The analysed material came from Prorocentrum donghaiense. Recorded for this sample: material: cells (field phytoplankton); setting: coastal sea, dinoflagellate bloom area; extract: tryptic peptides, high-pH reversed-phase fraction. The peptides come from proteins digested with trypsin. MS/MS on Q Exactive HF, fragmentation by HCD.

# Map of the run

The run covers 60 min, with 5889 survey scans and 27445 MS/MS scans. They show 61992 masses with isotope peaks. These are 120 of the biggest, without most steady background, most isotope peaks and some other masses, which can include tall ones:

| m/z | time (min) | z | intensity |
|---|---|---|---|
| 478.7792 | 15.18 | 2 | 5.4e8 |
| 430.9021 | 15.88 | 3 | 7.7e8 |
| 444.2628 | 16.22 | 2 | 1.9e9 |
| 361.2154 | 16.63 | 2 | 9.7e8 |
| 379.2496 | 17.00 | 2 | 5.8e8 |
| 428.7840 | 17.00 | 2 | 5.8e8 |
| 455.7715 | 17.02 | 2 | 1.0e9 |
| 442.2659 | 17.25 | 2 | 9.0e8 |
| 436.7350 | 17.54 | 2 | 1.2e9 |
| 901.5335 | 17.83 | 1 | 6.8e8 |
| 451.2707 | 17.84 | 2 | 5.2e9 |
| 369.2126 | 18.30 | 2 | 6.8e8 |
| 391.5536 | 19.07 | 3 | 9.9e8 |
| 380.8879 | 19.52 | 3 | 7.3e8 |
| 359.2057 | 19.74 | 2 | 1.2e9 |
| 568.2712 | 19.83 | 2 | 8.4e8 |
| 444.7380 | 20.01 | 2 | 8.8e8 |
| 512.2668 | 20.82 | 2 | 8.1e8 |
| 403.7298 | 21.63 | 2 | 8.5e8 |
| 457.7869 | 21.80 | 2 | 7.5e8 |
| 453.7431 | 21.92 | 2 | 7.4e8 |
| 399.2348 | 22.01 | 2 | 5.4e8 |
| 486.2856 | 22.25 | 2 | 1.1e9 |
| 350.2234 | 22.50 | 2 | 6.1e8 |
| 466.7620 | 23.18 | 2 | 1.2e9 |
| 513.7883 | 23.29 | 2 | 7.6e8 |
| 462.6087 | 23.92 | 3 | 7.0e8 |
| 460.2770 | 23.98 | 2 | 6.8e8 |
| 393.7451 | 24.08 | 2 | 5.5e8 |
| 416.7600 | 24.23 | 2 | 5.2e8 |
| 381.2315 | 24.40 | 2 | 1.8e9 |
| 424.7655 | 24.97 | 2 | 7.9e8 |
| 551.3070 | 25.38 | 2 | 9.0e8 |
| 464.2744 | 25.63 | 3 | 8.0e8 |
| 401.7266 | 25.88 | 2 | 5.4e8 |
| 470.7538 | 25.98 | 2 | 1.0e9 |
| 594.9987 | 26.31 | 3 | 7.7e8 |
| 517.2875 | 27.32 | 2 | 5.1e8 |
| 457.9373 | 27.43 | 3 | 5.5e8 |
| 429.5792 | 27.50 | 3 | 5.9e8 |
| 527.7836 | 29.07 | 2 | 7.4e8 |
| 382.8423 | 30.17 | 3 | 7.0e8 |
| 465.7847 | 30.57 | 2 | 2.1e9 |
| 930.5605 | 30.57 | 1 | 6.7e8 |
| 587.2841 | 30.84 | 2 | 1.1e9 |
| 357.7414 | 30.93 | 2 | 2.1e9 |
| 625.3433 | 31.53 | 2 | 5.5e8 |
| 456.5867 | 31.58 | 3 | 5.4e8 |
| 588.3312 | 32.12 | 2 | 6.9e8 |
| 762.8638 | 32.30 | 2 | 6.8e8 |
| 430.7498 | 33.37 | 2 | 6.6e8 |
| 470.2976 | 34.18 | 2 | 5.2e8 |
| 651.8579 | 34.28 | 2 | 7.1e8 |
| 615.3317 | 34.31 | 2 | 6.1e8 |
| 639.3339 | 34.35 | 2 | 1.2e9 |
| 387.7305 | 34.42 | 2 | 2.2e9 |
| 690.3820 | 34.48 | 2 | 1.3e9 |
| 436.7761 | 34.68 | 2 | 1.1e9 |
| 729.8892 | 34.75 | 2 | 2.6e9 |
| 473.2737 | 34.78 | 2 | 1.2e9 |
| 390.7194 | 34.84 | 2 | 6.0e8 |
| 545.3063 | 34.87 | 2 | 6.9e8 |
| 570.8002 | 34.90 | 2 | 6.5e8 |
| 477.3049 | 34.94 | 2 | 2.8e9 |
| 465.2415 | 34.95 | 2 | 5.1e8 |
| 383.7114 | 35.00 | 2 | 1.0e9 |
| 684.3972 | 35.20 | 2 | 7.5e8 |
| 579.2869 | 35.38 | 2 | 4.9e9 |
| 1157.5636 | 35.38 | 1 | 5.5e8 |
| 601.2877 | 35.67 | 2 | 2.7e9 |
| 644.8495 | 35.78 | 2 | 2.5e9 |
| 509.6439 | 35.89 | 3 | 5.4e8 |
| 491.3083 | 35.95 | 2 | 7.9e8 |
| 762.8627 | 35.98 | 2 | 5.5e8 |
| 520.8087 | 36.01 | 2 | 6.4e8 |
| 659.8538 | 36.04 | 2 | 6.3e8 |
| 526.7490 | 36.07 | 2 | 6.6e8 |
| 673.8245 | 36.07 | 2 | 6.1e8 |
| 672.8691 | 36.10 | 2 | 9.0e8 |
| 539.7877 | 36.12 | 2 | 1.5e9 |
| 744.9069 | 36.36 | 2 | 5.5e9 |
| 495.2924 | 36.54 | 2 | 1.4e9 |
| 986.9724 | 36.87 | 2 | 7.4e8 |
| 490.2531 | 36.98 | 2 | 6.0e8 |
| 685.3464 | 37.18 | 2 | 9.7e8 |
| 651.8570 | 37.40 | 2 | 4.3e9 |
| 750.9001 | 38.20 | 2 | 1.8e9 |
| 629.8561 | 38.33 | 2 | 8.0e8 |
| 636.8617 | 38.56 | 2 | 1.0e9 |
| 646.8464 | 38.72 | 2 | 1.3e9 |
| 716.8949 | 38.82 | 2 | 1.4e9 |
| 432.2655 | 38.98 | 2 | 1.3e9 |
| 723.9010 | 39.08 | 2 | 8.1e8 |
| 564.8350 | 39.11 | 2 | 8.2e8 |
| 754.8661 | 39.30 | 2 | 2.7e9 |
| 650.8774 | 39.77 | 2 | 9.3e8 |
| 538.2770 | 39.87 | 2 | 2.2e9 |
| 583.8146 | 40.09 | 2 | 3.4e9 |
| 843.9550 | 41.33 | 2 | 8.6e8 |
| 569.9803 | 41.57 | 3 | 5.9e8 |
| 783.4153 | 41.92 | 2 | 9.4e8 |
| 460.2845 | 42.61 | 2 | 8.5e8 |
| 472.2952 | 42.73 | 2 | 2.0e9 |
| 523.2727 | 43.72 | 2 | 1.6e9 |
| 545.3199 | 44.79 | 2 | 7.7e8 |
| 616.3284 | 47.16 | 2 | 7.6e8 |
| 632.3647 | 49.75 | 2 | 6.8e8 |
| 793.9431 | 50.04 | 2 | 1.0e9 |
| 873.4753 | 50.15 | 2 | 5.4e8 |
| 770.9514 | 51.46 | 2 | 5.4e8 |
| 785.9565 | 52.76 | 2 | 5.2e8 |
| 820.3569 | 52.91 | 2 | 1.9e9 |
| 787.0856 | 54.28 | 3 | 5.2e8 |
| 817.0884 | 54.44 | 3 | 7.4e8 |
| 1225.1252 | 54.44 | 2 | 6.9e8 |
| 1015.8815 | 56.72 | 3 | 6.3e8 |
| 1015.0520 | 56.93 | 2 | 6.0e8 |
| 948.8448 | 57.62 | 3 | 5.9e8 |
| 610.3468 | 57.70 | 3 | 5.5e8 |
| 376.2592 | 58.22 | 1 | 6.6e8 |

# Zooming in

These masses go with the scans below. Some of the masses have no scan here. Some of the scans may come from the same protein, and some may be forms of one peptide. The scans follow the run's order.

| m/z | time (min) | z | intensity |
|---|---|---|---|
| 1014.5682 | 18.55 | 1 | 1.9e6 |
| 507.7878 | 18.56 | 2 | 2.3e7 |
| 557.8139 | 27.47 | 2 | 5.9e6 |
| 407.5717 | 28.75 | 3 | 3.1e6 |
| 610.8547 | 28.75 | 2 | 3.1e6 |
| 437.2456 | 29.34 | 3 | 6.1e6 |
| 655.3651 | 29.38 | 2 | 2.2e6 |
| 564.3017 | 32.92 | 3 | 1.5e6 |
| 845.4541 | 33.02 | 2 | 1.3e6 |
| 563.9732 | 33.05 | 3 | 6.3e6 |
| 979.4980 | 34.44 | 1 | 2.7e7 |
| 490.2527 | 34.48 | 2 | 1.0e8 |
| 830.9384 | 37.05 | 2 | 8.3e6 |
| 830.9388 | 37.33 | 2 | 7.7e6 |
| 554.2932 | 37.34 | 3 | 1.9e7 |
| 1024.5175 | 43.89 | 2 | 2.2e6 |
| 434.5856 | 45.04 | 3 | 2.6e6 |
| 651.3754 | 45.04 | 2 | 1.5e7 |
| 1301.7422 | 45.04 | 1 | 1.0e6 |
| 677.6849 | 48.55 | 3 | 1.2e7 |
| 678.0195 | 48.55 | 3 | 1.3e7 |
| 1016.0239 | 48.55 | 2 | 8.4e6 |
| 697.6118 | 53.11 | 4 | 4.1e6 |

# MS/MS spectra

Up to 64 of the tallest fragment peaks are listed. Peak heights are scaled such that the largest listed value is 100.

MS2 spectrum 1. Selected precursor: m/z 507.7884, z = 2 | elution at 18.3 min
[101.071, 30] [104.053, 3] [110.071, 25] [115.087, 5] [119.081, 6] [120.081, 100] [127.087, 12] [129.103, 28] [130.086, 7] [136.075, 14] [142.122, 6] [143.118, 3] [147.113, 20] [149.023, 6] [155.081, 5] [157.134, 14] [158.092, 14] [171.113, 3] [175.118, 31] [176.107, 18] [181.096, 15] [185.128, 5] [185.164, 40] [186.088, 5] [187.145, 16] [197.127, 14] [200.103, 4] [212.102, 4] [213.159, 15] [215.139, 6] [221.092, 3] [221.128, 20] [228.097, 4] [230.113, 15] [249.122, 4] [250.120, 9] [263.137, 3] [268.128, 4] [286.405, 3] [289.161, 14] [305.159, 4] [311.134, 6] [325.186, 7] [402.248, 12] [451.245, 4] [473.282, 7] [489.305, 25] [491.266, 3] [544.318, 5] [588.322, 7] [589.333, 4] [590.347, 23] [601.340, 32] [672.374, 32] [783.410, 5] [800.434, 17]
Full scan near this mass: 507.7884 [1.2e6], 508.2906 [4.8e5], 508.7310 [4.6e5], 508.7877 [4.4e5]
Best match: LTQAGAALGGR
Probability correct: 0.99
Ion assignments: y7 (601.340), y8 (672.374), y1 (175.118), imm(Q) (101.071), y9 (800.434), a2 (187.145), y3 (289.161), b2-H2O (197.127), y1-NH3 (158.092), y4 (402.248), y5 (473.282), b3-H2O (325.186), b2 (215.139), y9-NH3 (783.410), y6 (544.318), AGA internal (200.103), y10++ (451.245)

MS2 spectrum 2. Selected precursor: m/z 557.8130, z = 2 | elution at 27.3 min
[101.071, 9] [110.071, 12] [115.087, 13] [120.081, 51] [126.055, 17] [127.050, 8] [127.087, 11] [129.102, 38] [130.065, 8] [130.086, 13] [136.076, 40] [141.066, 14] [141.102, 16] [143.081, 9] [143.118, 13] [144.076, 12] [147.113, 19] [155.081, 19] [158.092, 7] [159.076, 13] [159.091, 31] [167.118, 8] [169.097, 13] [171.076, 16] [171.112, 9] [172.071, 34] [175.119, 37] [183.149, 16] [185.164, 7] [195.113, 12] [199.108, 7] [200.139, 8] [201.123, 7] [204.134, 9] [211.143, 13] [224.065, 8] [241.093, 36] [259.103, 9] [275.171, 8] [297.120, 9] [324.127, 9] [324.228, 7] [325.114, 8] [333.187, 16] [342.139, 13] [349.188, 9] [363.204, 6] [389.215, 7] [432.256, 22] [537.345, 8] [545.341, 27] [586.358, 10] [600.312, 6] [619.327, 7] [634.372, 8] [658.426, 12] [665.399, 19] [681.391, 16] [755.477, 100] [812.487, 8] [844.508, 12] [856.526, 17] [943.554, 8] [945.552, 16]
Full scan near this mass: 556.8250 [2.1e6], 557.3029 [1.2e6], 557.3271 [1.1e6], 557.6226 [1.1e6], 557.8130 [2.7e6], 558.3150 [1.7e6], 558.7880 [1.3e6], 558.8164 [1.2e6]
Best match: NGSTPLLVSAR
Probability correct: 0.99
Ion assignments: y7 (755.477), y1 (175.119), b3-H2O (241.093), b2 (172.071), y5 (545.341), y4 (432.256), y8 (856.526), y3 (333.187), b4-H2O (342.139), y6 (658.426), a2 (144.076), b3 (259.103), y9 (943.554), PLL internal (324.228), y1-NH3 (158.092)

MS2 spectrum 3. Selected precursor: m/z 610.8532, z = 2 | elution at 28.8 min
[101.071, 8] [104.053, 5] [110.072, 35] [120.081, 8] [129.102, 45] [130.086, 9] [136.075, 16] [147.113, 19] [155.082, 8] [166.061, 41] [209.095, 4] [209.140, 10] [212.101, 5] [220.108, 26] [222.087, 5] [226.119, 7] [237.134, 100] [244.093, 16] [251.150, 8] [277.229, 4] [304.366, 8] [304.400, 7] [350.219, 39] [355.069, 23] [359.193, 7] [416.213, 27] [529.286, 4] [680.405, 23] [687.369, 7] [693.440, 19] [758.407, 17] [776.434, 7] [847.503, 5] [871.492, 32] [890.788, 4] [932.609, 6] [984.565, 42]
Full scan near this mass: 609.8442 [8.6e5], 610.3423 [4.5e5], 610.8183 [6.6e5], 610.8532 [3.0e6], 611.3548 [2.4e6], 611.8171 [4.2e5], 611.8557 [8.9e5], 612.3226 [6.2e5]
Best match: VHLIASALGPDK
Probability correct: 0.99
Ion assignments: b2 (237.134), y1-H2O (129.102), y10 (984.565), b3 (350.219), imm(H) (110.072), y9 (871.492), y4 (416.213), y1 (147.113), y8 (758.407), a2 (209.140), y1-NH3 (130.086), GP internal (155.082), HL internal (251.150), y7 (687.369), y3 (359.193)

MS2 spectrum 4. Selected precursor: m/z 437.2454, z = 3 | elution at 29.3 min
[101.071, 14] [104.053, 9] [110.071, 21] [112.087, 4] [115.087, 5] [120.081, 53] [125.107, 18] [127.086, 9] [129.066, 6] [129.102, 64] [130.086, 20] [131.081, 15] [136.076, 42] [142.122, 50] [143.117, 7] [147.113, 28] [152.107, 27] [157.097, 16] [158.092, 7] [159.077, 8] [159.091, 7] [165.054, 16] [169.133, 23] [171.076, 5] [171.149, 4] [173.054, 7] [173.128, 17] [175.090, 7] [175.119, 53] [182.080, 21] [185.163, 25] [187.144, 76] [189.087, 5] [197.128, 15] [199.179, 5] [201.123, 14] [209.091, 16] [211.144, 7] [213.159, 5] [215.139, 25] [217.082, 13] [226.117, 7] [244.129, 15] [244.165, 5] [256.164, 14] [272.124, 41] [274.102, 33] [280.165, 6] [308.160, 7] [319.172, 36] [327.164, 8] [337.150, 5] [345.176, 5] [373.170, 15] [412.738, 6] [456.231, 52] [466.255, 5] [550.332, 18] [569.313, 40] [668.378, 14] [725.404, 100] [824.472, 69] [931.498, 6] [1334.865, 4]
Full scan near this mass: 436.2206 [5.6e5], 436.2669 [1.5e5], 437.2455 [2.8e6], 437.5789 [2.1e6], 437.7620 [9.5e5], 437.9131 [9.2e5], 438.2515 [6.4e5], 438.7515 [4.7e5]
Best match: LTDGVVGVLHGSR
Probability correct: 0.99
Ion assignments: y7 (725.404), a2 (187.144), y8 (824.472), y1 (175.119), y4 (456.231), DGV internal (272.124), y5 (569.313), y3 (319.172), TDG internal (274.102), b2 (215.139), imm(H) (110.071), TDGV internal (373.170), b2-H2O (197.128), y6 (668.378), GVV internal (256.164), y1-NH3 (158.092), y8++ (412.738), imm(R-NH3) (112.087)

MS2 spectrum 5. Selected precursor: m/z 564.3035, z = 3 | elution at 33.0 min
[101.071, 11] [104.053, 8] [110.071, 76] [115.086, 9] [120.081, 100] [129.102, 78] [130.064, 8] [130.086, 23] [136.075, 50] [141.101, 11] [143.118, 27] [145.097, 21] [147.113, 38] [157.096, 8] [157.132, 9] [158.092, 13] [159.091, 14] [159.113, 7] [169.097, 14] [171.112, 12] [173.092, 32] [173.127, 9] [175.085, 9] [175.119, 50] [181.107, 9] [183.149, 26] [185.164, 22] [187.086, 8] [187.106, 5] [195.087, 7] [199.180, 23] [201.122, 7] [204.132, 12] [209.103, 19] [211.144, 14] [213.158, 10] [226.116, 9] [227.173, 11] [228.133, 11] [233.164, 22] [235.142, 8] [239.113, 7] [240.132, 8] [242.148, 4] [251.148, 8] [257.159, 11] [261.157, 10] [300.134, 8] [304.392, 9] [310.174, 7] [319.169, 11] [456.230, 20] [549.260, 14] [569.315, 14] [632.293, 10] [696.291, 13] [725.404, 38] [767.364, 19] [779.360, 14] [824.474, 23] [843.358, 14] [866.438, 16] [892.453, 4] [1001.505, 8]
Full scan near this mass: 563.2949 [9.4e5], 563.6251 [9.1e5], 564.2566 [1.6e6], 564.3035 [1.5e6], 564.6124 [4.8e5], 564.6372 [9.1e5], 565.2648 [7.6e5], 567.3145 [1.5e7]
Best match: HAATLTDGVVGVLHGSR picked at isotope +1
Probability correct: 0.90
Ion assignments: imm(H) (110.071), y1 (175.119), y7 (725.404), y8 (824.474), y4 (456.230), b2 (209.103), b8 (767.364), b9 (866.438), y5 (569.315), y1-NH3 (158.092), y3 (319.169), a2 (181.107)

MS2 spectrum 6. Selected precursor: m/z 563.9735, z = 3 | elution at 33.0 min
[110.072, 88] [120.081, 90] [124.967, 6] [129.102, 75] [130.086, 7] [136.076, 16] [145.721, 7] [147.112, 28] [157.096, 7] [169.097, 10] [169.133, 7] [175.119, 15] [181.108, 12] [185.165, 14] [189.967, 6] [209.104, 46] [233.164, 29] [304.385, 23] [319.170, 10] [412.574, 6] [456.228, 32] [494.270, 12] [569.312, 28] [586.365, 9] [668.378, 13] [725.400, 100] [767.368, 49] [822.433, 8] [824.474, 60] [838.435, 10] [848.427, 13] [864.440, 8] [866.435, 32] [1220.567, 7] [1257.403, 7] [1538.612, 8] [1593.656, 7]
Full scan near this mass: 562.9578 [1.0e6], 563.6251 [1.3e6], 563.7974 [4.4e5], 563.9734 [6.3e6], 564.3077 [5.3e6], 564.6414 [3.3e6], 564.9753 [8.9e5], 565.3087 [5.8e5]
Relative to scan 4, this peptide measures about 380.18 Da heavier. The peaks in common include that scan's y1, y3, y4, y5, y6, y7 and y8.
Best match: HAATLTDGVVGVLHGSR
Probability correct: 0.99
Ion assignments: y7 (725.400), imm(H) (110.072), GV-CO internal (129.102), y8 (824.474), b8 (767.368), b2 (209.104), b9 (866.435), y4 (456.228), y5 (569.312), y1 (175.119), b9-H2O (848.427), y6 (668.378), a2 (181.108), b5 (494.270), y3 (319.170), a9 (838.435), GV internal (157.096)

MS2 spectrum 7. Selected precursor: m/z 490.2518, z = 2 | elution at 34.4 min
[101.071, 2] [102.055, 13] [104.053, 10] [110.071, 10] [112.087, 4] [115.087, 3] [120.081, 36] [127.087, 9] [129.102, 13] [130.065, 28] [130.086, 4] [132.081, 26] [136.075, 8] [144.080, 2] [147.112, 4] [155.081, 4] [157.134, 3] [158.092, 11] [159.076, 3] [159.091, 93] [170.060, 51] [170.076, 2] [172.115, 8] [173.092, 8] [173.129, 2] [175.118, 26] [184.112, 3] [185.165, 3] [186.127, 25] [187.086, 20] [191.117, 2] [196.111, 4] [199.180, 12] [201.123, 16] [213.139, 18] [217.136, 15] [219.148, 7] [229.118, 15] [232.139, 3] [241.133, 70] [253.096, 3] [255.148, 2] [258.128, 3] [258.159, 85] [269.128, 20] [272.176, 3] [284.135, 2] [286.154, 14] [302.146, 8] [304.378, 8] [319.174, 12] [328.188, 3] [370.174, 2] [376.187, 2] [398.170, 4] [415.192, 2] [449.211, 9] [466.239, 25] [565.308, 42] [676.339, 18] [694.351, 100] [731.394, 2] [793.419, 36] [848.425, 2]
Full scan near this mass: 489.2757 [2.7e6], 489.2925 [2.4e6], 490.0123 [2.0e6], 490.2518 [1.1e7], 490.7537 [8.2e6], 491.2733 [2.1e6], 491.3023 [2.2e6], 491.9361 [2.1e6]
Best match: WVEVFSGR
Probability correct: 0.99
Ion assignments: y6 (694.351), imm(W) (159.091), a2 (258.159), y5 (565.308), imm(F) (120.081), y7 (793.419), y1 (175.118), y4 (466.239), y6-H2O (676.339), VE-CO internal (201.123), VE internal (229.118), b2 (286.154), imm(E) (102.055), y3 (319.174), y1-NH3 (158.092), y4-NH3 (449.211), y3-NH3 (302.146), imm(R-NH3) (112.087), y2 (232.139), VEV internal (328.188), EVF internal (376.187), b3 (415.192)

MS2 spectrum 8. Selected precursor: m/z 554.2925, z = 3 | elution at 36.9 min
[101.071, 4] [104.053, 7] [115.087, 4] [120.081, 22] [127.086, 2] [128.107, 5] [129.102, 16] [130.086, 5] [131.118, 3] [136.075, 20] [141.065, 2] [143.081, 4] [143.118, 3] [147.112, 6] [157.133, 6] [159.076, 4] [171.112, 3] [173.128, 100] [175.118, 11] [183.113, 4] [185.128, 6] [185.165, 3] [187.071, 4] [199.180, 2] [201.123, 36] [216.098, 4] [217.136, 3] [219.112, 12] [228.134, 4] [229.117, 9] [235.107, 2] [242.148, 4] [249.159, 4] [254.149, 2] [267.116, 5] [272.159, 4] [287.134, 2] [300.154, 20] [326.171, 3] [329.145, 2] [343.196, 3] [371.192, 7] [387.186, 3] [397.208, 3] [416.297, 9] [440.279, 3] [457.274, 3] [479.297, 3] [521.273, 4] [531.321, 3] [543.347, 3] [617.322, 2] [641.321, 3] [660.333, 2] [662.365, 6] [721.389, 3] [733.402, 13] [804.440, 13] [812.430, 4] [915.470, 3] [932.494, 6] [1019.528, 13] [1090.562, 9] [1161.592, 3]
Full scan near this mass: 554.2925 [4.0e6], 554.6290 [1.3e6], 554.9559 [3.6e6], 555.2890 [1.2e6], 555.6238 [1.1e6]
Best match: SLADLAASQAAMDKLR
Probability correct: 0.99
Ion assignments: a2 (173.128), b2 (201.123), LAD internal (300.154), y6 (733.402), y7 (804.440), y9 (1019.528), y1 (175.118), y10 (1090.562), DL internal (229.117), y3 (416.297), ADLA internal (371.192), imm(M) (104.053), y8 (932.494), y5 (662.365), LA-CO internal (157.133), LA internal (185.128), imm(Q) (101.071), AA-CO internal (115.087), b3 (272.159), AA internal (143.081), b2-H2O (183.113), SQ internal (216.098), AS internal (159.076), AD internal (187.071), y11 (1161.592), b4 (387.186), LAAS internal (343.196), y4 (531.321), y8-NH3 (915.470), b3-H2O (254.149), AS-H2O internal (141.065), ASQ internal (287.134)

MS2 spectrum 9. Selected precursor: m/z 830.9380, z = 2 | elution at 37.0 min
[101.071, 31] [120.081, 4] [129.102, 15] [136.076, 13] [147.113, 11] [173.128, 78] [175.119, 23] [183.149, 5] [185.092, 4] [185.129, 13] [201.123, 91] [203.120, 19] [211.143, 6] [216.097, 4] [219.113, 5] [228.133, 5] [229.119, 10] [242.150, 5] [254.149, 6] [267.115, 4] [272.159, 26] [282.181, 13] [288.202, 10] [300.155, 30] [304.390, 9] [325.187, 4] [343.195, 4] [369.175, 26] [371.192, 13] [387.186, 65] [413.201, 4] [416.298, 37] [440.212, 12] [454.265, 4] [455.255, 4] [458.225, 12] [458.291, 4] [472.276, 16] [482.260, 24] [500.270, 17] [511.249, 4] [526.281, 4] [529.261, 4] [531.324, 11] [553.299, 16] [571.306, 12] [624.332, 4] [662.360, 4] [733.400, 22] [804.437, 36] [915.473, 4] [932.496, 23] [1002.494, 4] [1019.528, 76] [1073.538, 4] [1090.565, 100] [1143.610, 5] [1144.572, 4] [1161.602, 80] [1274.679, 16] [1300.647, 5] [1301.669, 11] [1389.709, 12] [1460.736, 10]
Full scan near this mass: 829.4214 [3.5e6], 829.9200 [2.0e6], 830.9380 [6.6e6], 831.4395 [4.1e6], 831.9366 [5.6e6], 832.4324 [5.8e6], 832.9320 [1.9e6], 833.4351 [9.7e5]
The same neutral mass as scan 8, in a different charge state and at about the same time. The peaks in common include that scan's y4, y5, y6, y7, y8, y9, y10 and y11.
Best match: SLADLAASQAAMDKLR
Probability correct: 0.99
Ion assignments: y10 (1090.565), b2 (201.123), y11 (1161.602), a2 (173.128), y9 (1019.528), b4 (387.186), y3 (416.298), y7 (804.437), imm(Q) (101.071), LAD internal (300.155), b3 (272.159), b4-H2O (369.175), b5-H2O (482.260), y1 (175.119), y8 (932.496), y6 (733.400), b5 (500.270), y12 (1274.679), b6-H2O (553.299), a5 (472.276), LA internal (185.129), ADLA internal (371.192), y13 (1389.709), b6 (571.306), y4 (531.324), DL internal (229.119), y14 (1460.736), y2 (288.202), b3-H2O (254.149), b7-H2O (624.332), y11-NH3 (1144.572), y8-NH3 (915.473), LAAS internal (343.195), y10-NH3 (1073.538), SQ internal (216.097), y9-NH3 (1002.494), y5 (662.360)

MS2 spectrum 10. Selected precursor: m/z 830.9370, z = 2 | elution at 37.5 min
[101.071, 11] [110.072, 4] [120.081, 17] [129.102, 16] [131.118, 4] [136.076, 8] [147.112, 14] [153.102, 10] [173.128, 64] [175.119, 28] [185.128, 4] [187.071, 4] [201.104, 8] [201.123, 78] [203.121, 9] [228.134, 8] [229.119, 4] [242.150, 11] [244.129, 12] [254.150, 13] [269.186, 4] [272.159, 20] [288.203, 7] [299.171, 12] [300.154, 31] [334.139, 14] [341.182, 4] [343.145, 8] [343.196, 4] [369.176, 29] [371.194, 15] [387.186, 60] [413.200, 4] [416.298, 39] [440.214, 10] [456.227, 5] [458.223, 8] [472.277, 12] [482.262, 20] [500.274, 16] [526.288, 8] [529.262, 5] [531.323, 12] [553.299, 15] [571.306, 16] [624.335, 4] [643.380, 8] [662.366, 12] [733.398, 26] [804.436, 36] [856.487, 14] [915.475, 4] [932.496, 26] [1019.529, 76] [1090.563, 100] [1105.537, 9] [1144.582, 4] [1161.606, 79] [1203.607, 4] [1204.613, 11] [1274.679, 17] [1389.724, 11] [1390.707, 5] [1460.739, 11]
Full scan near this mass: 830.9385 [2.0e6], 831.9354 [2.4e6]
Same precursor as scan 9. Shared peaks include scan 9's y7, y8, y9, y10, y11, y12, y13 and y14.
Best match: SLADLAASQAAMDKLR
Probability correct: 0.99
Ion assignments: y10 (1090.563), y11 (1161.606), b2 (201.123), y9 (1019.529), a2 (173.128), b4 (387.186), y3 (416.298), y7 (804.436), LAD internal (300.154), b4-H2O (369.176), y1 (175.119), y6 (733.398), y8 (932.496), b5-H2O (482.262), b3 (272.159), y12 (1274.679), b6 (571.306), b5 (500.274), b6-H2O (553.299), ADLA internal (371.194), b3-H2O (254.150), a5 (472.277), DK internal (244.129), y5 (662.366), y4 (531.323), y13 (1389.724), y14 (1460.739), imm(Q) (101.071), y2 (288.203), y11-NH3 (1144.582), LAAS internal (343.196), y8-NH3 (915.475), LA internal (185.128), AD internal (187.071), b7-H2O (624.335), DL internal (229.119)

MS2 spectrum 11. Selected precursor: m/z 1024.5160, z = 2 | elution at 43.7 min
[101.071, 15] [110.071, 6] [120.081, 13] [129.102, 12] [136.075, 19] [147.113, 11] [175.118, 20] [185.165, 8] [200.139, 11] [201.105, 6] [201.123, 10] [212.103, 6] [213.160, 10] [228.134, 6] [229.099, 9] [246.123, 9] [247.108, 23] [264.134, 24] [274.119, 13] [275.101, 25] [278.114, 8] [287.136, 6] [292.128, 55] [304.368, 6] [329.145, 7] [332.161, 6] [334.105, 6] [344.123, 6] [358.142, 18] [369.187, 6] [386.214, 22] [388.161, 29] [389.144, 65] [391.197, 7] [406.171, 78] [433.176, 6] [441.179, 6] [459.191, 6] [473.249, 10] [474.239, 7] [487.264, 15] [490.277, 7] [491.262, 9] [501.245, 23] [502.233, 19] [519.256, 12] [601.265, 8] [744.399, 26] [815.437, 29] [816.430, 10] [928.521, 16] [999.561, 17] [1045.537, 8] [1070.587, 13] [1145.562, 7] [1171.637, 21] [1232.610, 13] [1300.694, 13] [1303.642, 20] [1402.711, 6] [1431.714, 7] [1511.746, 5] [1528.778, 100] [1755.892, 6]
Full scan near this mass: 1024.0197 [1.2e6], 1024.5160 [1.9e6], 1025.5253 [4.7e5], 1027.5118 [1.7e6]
Best match: VLVDM[Oxidation]AVASGNQAAVDALMR picked at isotope +1
Probability correct: 0.85
Ion assignments: b8 (815.437), b7 (744.399), y1 (175.118), y13 (1303.642), imm(Q) (101.071), y12 (1232.610), y4-NH3 (473.249), b2 (213.160), a2 (185.165), y11 (1145.562), y4 (490.277), y14 (1402.711)

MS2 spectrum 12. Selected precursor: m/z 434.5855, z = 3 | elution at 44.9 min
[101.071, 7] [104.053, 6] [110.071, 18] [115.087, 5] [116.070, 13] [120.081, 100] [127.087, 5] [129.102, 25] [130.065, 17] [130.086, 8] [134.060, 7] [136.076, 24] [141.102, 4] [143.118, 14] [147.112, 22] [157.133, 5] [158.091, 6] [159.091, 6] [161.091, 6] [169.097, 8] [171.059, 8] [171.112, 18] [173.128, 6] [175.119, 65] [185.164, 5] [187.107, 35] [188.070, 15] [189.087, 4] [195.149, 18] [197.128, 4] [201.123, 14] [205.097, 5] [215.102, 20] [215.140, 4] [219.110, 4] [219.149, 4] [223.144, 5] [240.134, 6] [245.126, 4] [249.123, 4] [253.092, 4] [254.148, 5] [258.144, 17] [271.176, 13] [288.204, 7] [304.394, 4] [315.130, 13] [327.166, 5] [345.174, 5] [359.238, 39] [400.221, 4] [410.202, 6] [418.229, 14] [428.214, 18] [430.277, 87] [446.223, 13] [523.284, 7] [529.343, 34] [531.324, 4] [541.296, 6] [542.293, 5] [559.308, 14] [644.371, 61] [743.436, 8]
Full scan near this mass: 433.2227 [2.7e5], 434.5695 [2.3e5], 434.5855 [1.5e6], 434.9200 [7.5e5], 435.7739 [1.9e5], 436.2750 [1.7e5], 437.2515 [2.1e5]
Best match: TSSGLLVDVAALR
Probability correct: 0.99
Ion assignments: y4 (430.277), y1 (175.119), y6 (644.371), y3 (359.238), VD-CO internal (187.107), y5 (529.343), VD internal (215.102), GL internal (171.112), b5-H2O (428.214), SGL internal (258.144), a5 (418.229), b6 (559.308), GL-CO internal (143.118), y2-NH3 (271.176), b4-H2O (315.130), b5 (446.223), y7 (743.436), y2 (288.204), y1-NH3 (158.091), SGL-H2O internal (240.134), a2 (161.091), b6-H2O (541.296), SSGL internal (345.174), b2 (189.087)

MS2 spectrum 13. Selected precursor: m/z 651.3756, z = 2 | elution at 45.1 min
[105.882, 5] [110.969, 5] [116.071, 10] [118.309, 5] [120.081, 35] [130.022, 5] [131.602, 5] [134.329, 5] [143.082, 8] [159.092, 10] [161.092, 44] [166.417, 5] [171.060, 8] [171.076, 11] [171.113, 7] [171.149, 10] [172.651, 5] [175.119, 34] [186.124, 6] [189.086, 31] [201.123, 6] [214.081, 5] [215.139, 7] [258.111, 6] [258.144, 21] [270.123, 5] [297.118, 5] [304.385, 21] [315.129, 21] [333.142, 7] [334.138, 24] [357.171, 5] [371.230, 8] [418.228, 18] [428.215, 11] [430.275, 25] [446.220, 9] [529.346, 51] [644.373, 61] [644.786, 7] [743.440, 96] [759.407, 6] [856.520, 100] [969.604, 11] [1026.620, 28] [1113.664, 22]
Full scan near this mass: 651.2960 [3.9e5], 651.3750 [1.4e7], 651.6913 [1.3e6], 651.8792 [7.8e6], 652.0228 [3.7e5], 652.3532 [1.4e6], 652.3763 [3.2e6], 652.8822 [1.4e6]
Same neutral mass as scan 12, in a different charge state and at about the same time. Shared peaks include scan 12's b2, b5, y1, y4, y5, y6 and y7.
Best match: TSSGLLVDVAALR
Probability correct: 0.99
Ion assignments: y8 (856.520), y7 (743.440), y6 (644.373), y5 (529.346), a2 (161.092), y1 (175.119), b2 (189.086), y10 (1026.620), y4 (430.275), y11 (1113.664), b4-H2O (315.129), SGL internal (258.144), a5 (418.228), y9 (969.604), b5-H2O (428.215), b2-H2O (171.076), b5 (446.220), AA internal (143.082), SGLL internal (371.230), GL internal (171.113), b4 (333.142), b3-H2O (258.111)

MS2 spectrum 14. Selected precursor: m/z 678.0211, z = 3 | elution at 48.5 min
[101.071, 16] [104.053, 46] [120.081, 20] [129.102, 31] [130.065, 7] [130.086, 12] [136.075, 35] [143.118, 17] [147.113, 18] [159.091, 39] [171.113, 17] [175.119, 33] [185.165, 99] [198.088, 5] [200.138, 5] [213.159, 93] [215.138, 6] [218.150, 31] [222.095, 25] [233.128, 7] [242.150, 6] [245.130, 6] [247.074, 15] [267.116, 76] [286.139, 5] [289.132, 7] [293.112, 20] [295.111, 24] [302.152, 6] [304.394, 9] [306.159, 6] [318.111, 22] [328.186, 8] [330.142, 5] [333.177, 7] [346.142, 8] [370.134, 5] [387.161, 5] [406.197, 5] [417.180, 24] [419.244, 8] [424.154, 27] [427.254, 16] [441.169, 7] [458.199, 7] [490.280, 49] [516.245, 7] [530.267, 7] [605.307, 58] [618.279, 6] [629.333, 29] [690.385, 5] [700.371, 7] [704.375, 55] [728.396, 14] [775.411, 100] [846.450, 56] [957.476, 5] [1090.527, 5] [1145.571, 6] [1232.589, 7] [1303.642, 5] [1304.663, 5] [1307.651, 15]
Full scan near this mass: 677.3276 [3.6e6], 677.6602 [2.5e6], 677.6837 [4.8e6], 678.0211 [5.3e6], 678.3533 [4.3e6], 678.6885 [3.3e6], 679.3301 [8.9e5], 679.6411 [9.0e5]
Best match: VLVDMAVASGNQAAVDALMR picked at isotope +1
Probability correct: 0.99
Ion assignments: y7 (775.411), a2 (185.165), b2 (213.159), y5 (605.307), y8 (846.450), y6 (704.375), y4 (490.280), imm(M) (104.053), y1 (175.119), b6 (629.333), VDMA internal (417.180), DMA internal (318.111), AV internal (171.113), AV-CO internal (143.118), imm(Q) (101.071), b4 (427.254), DM internal (247.074), b7 (728.396), y3 (419.244), LVD internal (328.186), VDM internal (346.142), y2-NH3 (289.132), y11 (1145.571), LM internal (245.130), AVA internal (242.150), MAV internal (302.152), y2 (306.159), AVD internal (286.139), y9-NH3 (957.476), SGNQ internal (387.161), y13 (1303.642), ASGN internal (330.142)

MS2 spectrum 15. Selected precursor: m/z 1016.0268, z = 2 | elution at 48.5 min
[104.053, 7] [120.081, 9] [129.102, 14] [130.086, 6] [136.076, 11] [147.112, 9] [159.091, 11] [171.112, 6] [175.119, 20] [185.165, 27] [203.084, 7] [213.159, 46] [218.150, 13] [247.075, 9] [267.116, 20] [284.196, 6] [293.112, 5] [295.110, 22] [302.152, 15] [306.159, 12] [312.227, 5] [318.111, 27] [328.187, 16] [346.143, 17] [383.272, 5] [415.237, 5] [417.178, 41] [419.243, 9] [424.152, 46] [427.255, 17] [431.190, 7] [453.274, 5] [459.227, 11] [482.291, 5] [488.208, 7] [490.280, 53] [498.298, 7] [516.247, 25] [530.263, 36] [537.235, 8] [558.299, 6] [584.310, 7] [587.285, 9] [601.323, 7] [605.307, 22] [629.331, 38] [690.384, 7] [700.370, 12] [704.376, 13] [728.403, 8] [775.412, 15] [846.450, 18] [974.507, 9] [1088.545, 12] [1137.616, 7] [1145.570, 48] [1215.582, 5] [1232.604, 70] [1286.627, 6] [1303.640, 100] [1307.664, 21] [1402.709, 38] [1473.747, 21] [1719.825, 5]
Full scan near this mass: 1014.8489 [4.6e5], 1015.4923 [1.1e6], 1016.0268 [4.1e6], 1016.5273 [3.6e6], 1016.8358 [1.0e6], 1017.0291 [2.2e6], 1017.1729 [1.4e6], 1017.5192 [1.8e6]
Best match: VLVDMAVASGNQAAVDALMR
Probability correct: 0.99
Ion assignments: y13 (1303.640), y12 (1232.604), y4 (490.280), y11 (1145.570), b2 (213.159), VDMA internal (417.178), y14 (1402.709), b6 (629.331), DMA internal (318.111), a2 (185.165), y5 (605.307), y15 (1473.747), y1 (175.119), y8 (846.450), b4 (427.255), VDM internal (346.143), LVD internal (328.187), y7 (775.412), MAV internal (302.152), y6 (704.376), y10 (1088.545), y2 (306.159), LVDM internal (459.227), y9 (974.507), DM internal (247.075), y3 (419.243), b7 (728.403), MA internal (203.084), imm(M) (104.053), b5 (558.299), AV internal (171.112), y17 (1719.825), b3 (312.227), y12-NH3 (1215.582)

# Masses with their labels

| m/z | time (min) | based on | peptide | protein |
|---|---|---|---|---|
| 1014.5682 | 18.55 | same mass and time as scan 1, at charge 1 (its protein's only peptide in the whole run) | LTQAGAALGGR | Uncharacterized protein (A0ABN9QVX7) (rests on one peptide) |
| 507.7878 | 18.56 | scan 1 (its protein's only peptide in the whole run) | LTQAGAALGGR | Uncharacterized protein (A0ABN9QVX7) (rests on one peptide) |
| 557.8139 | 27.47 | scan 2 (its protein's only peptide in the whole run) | NGSTPLLVSAR | Uncharacterized protein (A0ABN9RN22) (rests on one peptide) |
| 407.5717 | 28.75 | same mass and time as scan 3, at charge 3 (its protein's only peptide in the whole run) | VHLIASALGPDK | Uncharacterized protein (A0ABN9XBU9) (rests on one peptide) |
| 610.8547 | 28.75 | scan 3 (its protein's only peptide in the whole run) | VHLIASALGPDK | Uncharacterized protein (A0ABN9XBU9) (rests on one peptide) |
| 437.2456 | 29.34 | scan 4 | LTDGVVGVLHGSR | Tryptophan synthase (A0ABN9XHT0) |
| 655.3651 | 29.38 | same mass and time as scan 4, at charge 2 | LTDGVVGVLHGSR | Tryptophan synthase (A0ABN9XHT0) |
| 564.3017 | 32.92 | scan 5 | HAATLTDGVVGVLHGSR picked at isotope +1 | Tryptophan synthase (A0ABN9XHT0) |
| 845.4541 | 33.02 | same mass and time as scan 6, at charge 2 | HAATLTDGVVGVLHGSR | Tryptophan synthase (A0ABN9XHT0) |
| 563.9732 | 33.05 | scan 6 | HAATLTDGVVGVLHGSR | Tryptophan synthase (A0ABN9XHT0) |
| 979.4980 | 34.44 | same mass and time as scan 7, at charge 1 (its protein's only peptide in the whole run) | WVEVFSGR | RRM domain-containing protein (A0ABN9V7G0) (rests on one peptide) |
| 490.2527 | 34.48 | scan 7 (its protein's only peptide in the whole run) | WVEVFSGR | RRM domain-containing protein (A0ABN9V7G0) (rests on one peptide) |
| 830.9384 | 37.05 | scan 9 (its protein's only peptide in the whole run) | SLADLAASQAAMDKLR | Uncharacterized protein (A0ABN9SJD3) (rests on one peptide) |
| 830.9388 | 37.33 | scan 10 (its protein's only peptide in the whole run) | SLADLAASQAAMDKLR | Uncharacterized protein (A0ABN9SJD3) (rests on one peptide) |
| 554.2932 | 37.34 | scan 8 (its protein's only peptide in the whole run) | SLADLAASQAAMDKLR | Uncharacterized protein (A0ABN9SJD3) (rests on one peptide) |
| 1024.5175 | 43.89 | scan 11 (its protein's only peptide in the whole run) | VLVDM[Oxidation]AVASGNQAAVDALMR picked at isotope +1 | Uncharacterized protein (A0ABN9SQG7) (rests on one peptide) |
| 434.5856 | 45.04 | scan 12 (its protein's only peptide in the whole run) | TSSGLLVDVAALR | RAP domain-containing protein (A0ABN9W0C8) (rests on one peptide) |
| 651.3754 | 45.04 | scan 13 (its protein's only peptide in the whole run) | TSSGLLVDVAALR | RAP domain-containing protein (A0ABN9W0C8) (rests on one peptide) |
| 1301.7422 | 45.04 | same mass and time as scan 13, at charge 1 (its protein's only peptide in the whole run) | TSSGLLVDVAALR | RAP domain-containing protein (A0ABN9W0C8) (rests on one peptide) |
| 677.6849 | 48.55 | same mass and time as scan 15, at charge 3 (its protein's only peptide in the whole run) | VLVDMAVASGNQAAVDALMR | Uncharacterized protein (A0ABN9SQG7) (rests on one peptide) |
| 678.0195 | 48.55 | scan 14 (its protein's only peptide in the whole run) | VLVDMAVASGNQAAVDALMR picked at isotope +1 | Uncharacterized protein (A0ABN9SQG7) (rests on one peptide) |
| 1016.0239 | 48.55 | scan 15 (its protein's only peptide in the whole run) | VLVDMAVASGNQAAVDALMR | Uncharacterized protein (A0ABN9SQG7) (rests on one peptide) |
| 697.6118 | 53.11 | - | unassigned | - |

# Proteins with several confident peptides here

- Scans 4, 5 and 6: 2 peptides of Tryptophan synthase (PCOR1329_LOCUS75658, A0ABN9XHT0, Prorocentrum cordatum). These scans cover residues 35-51 of its 172 residues.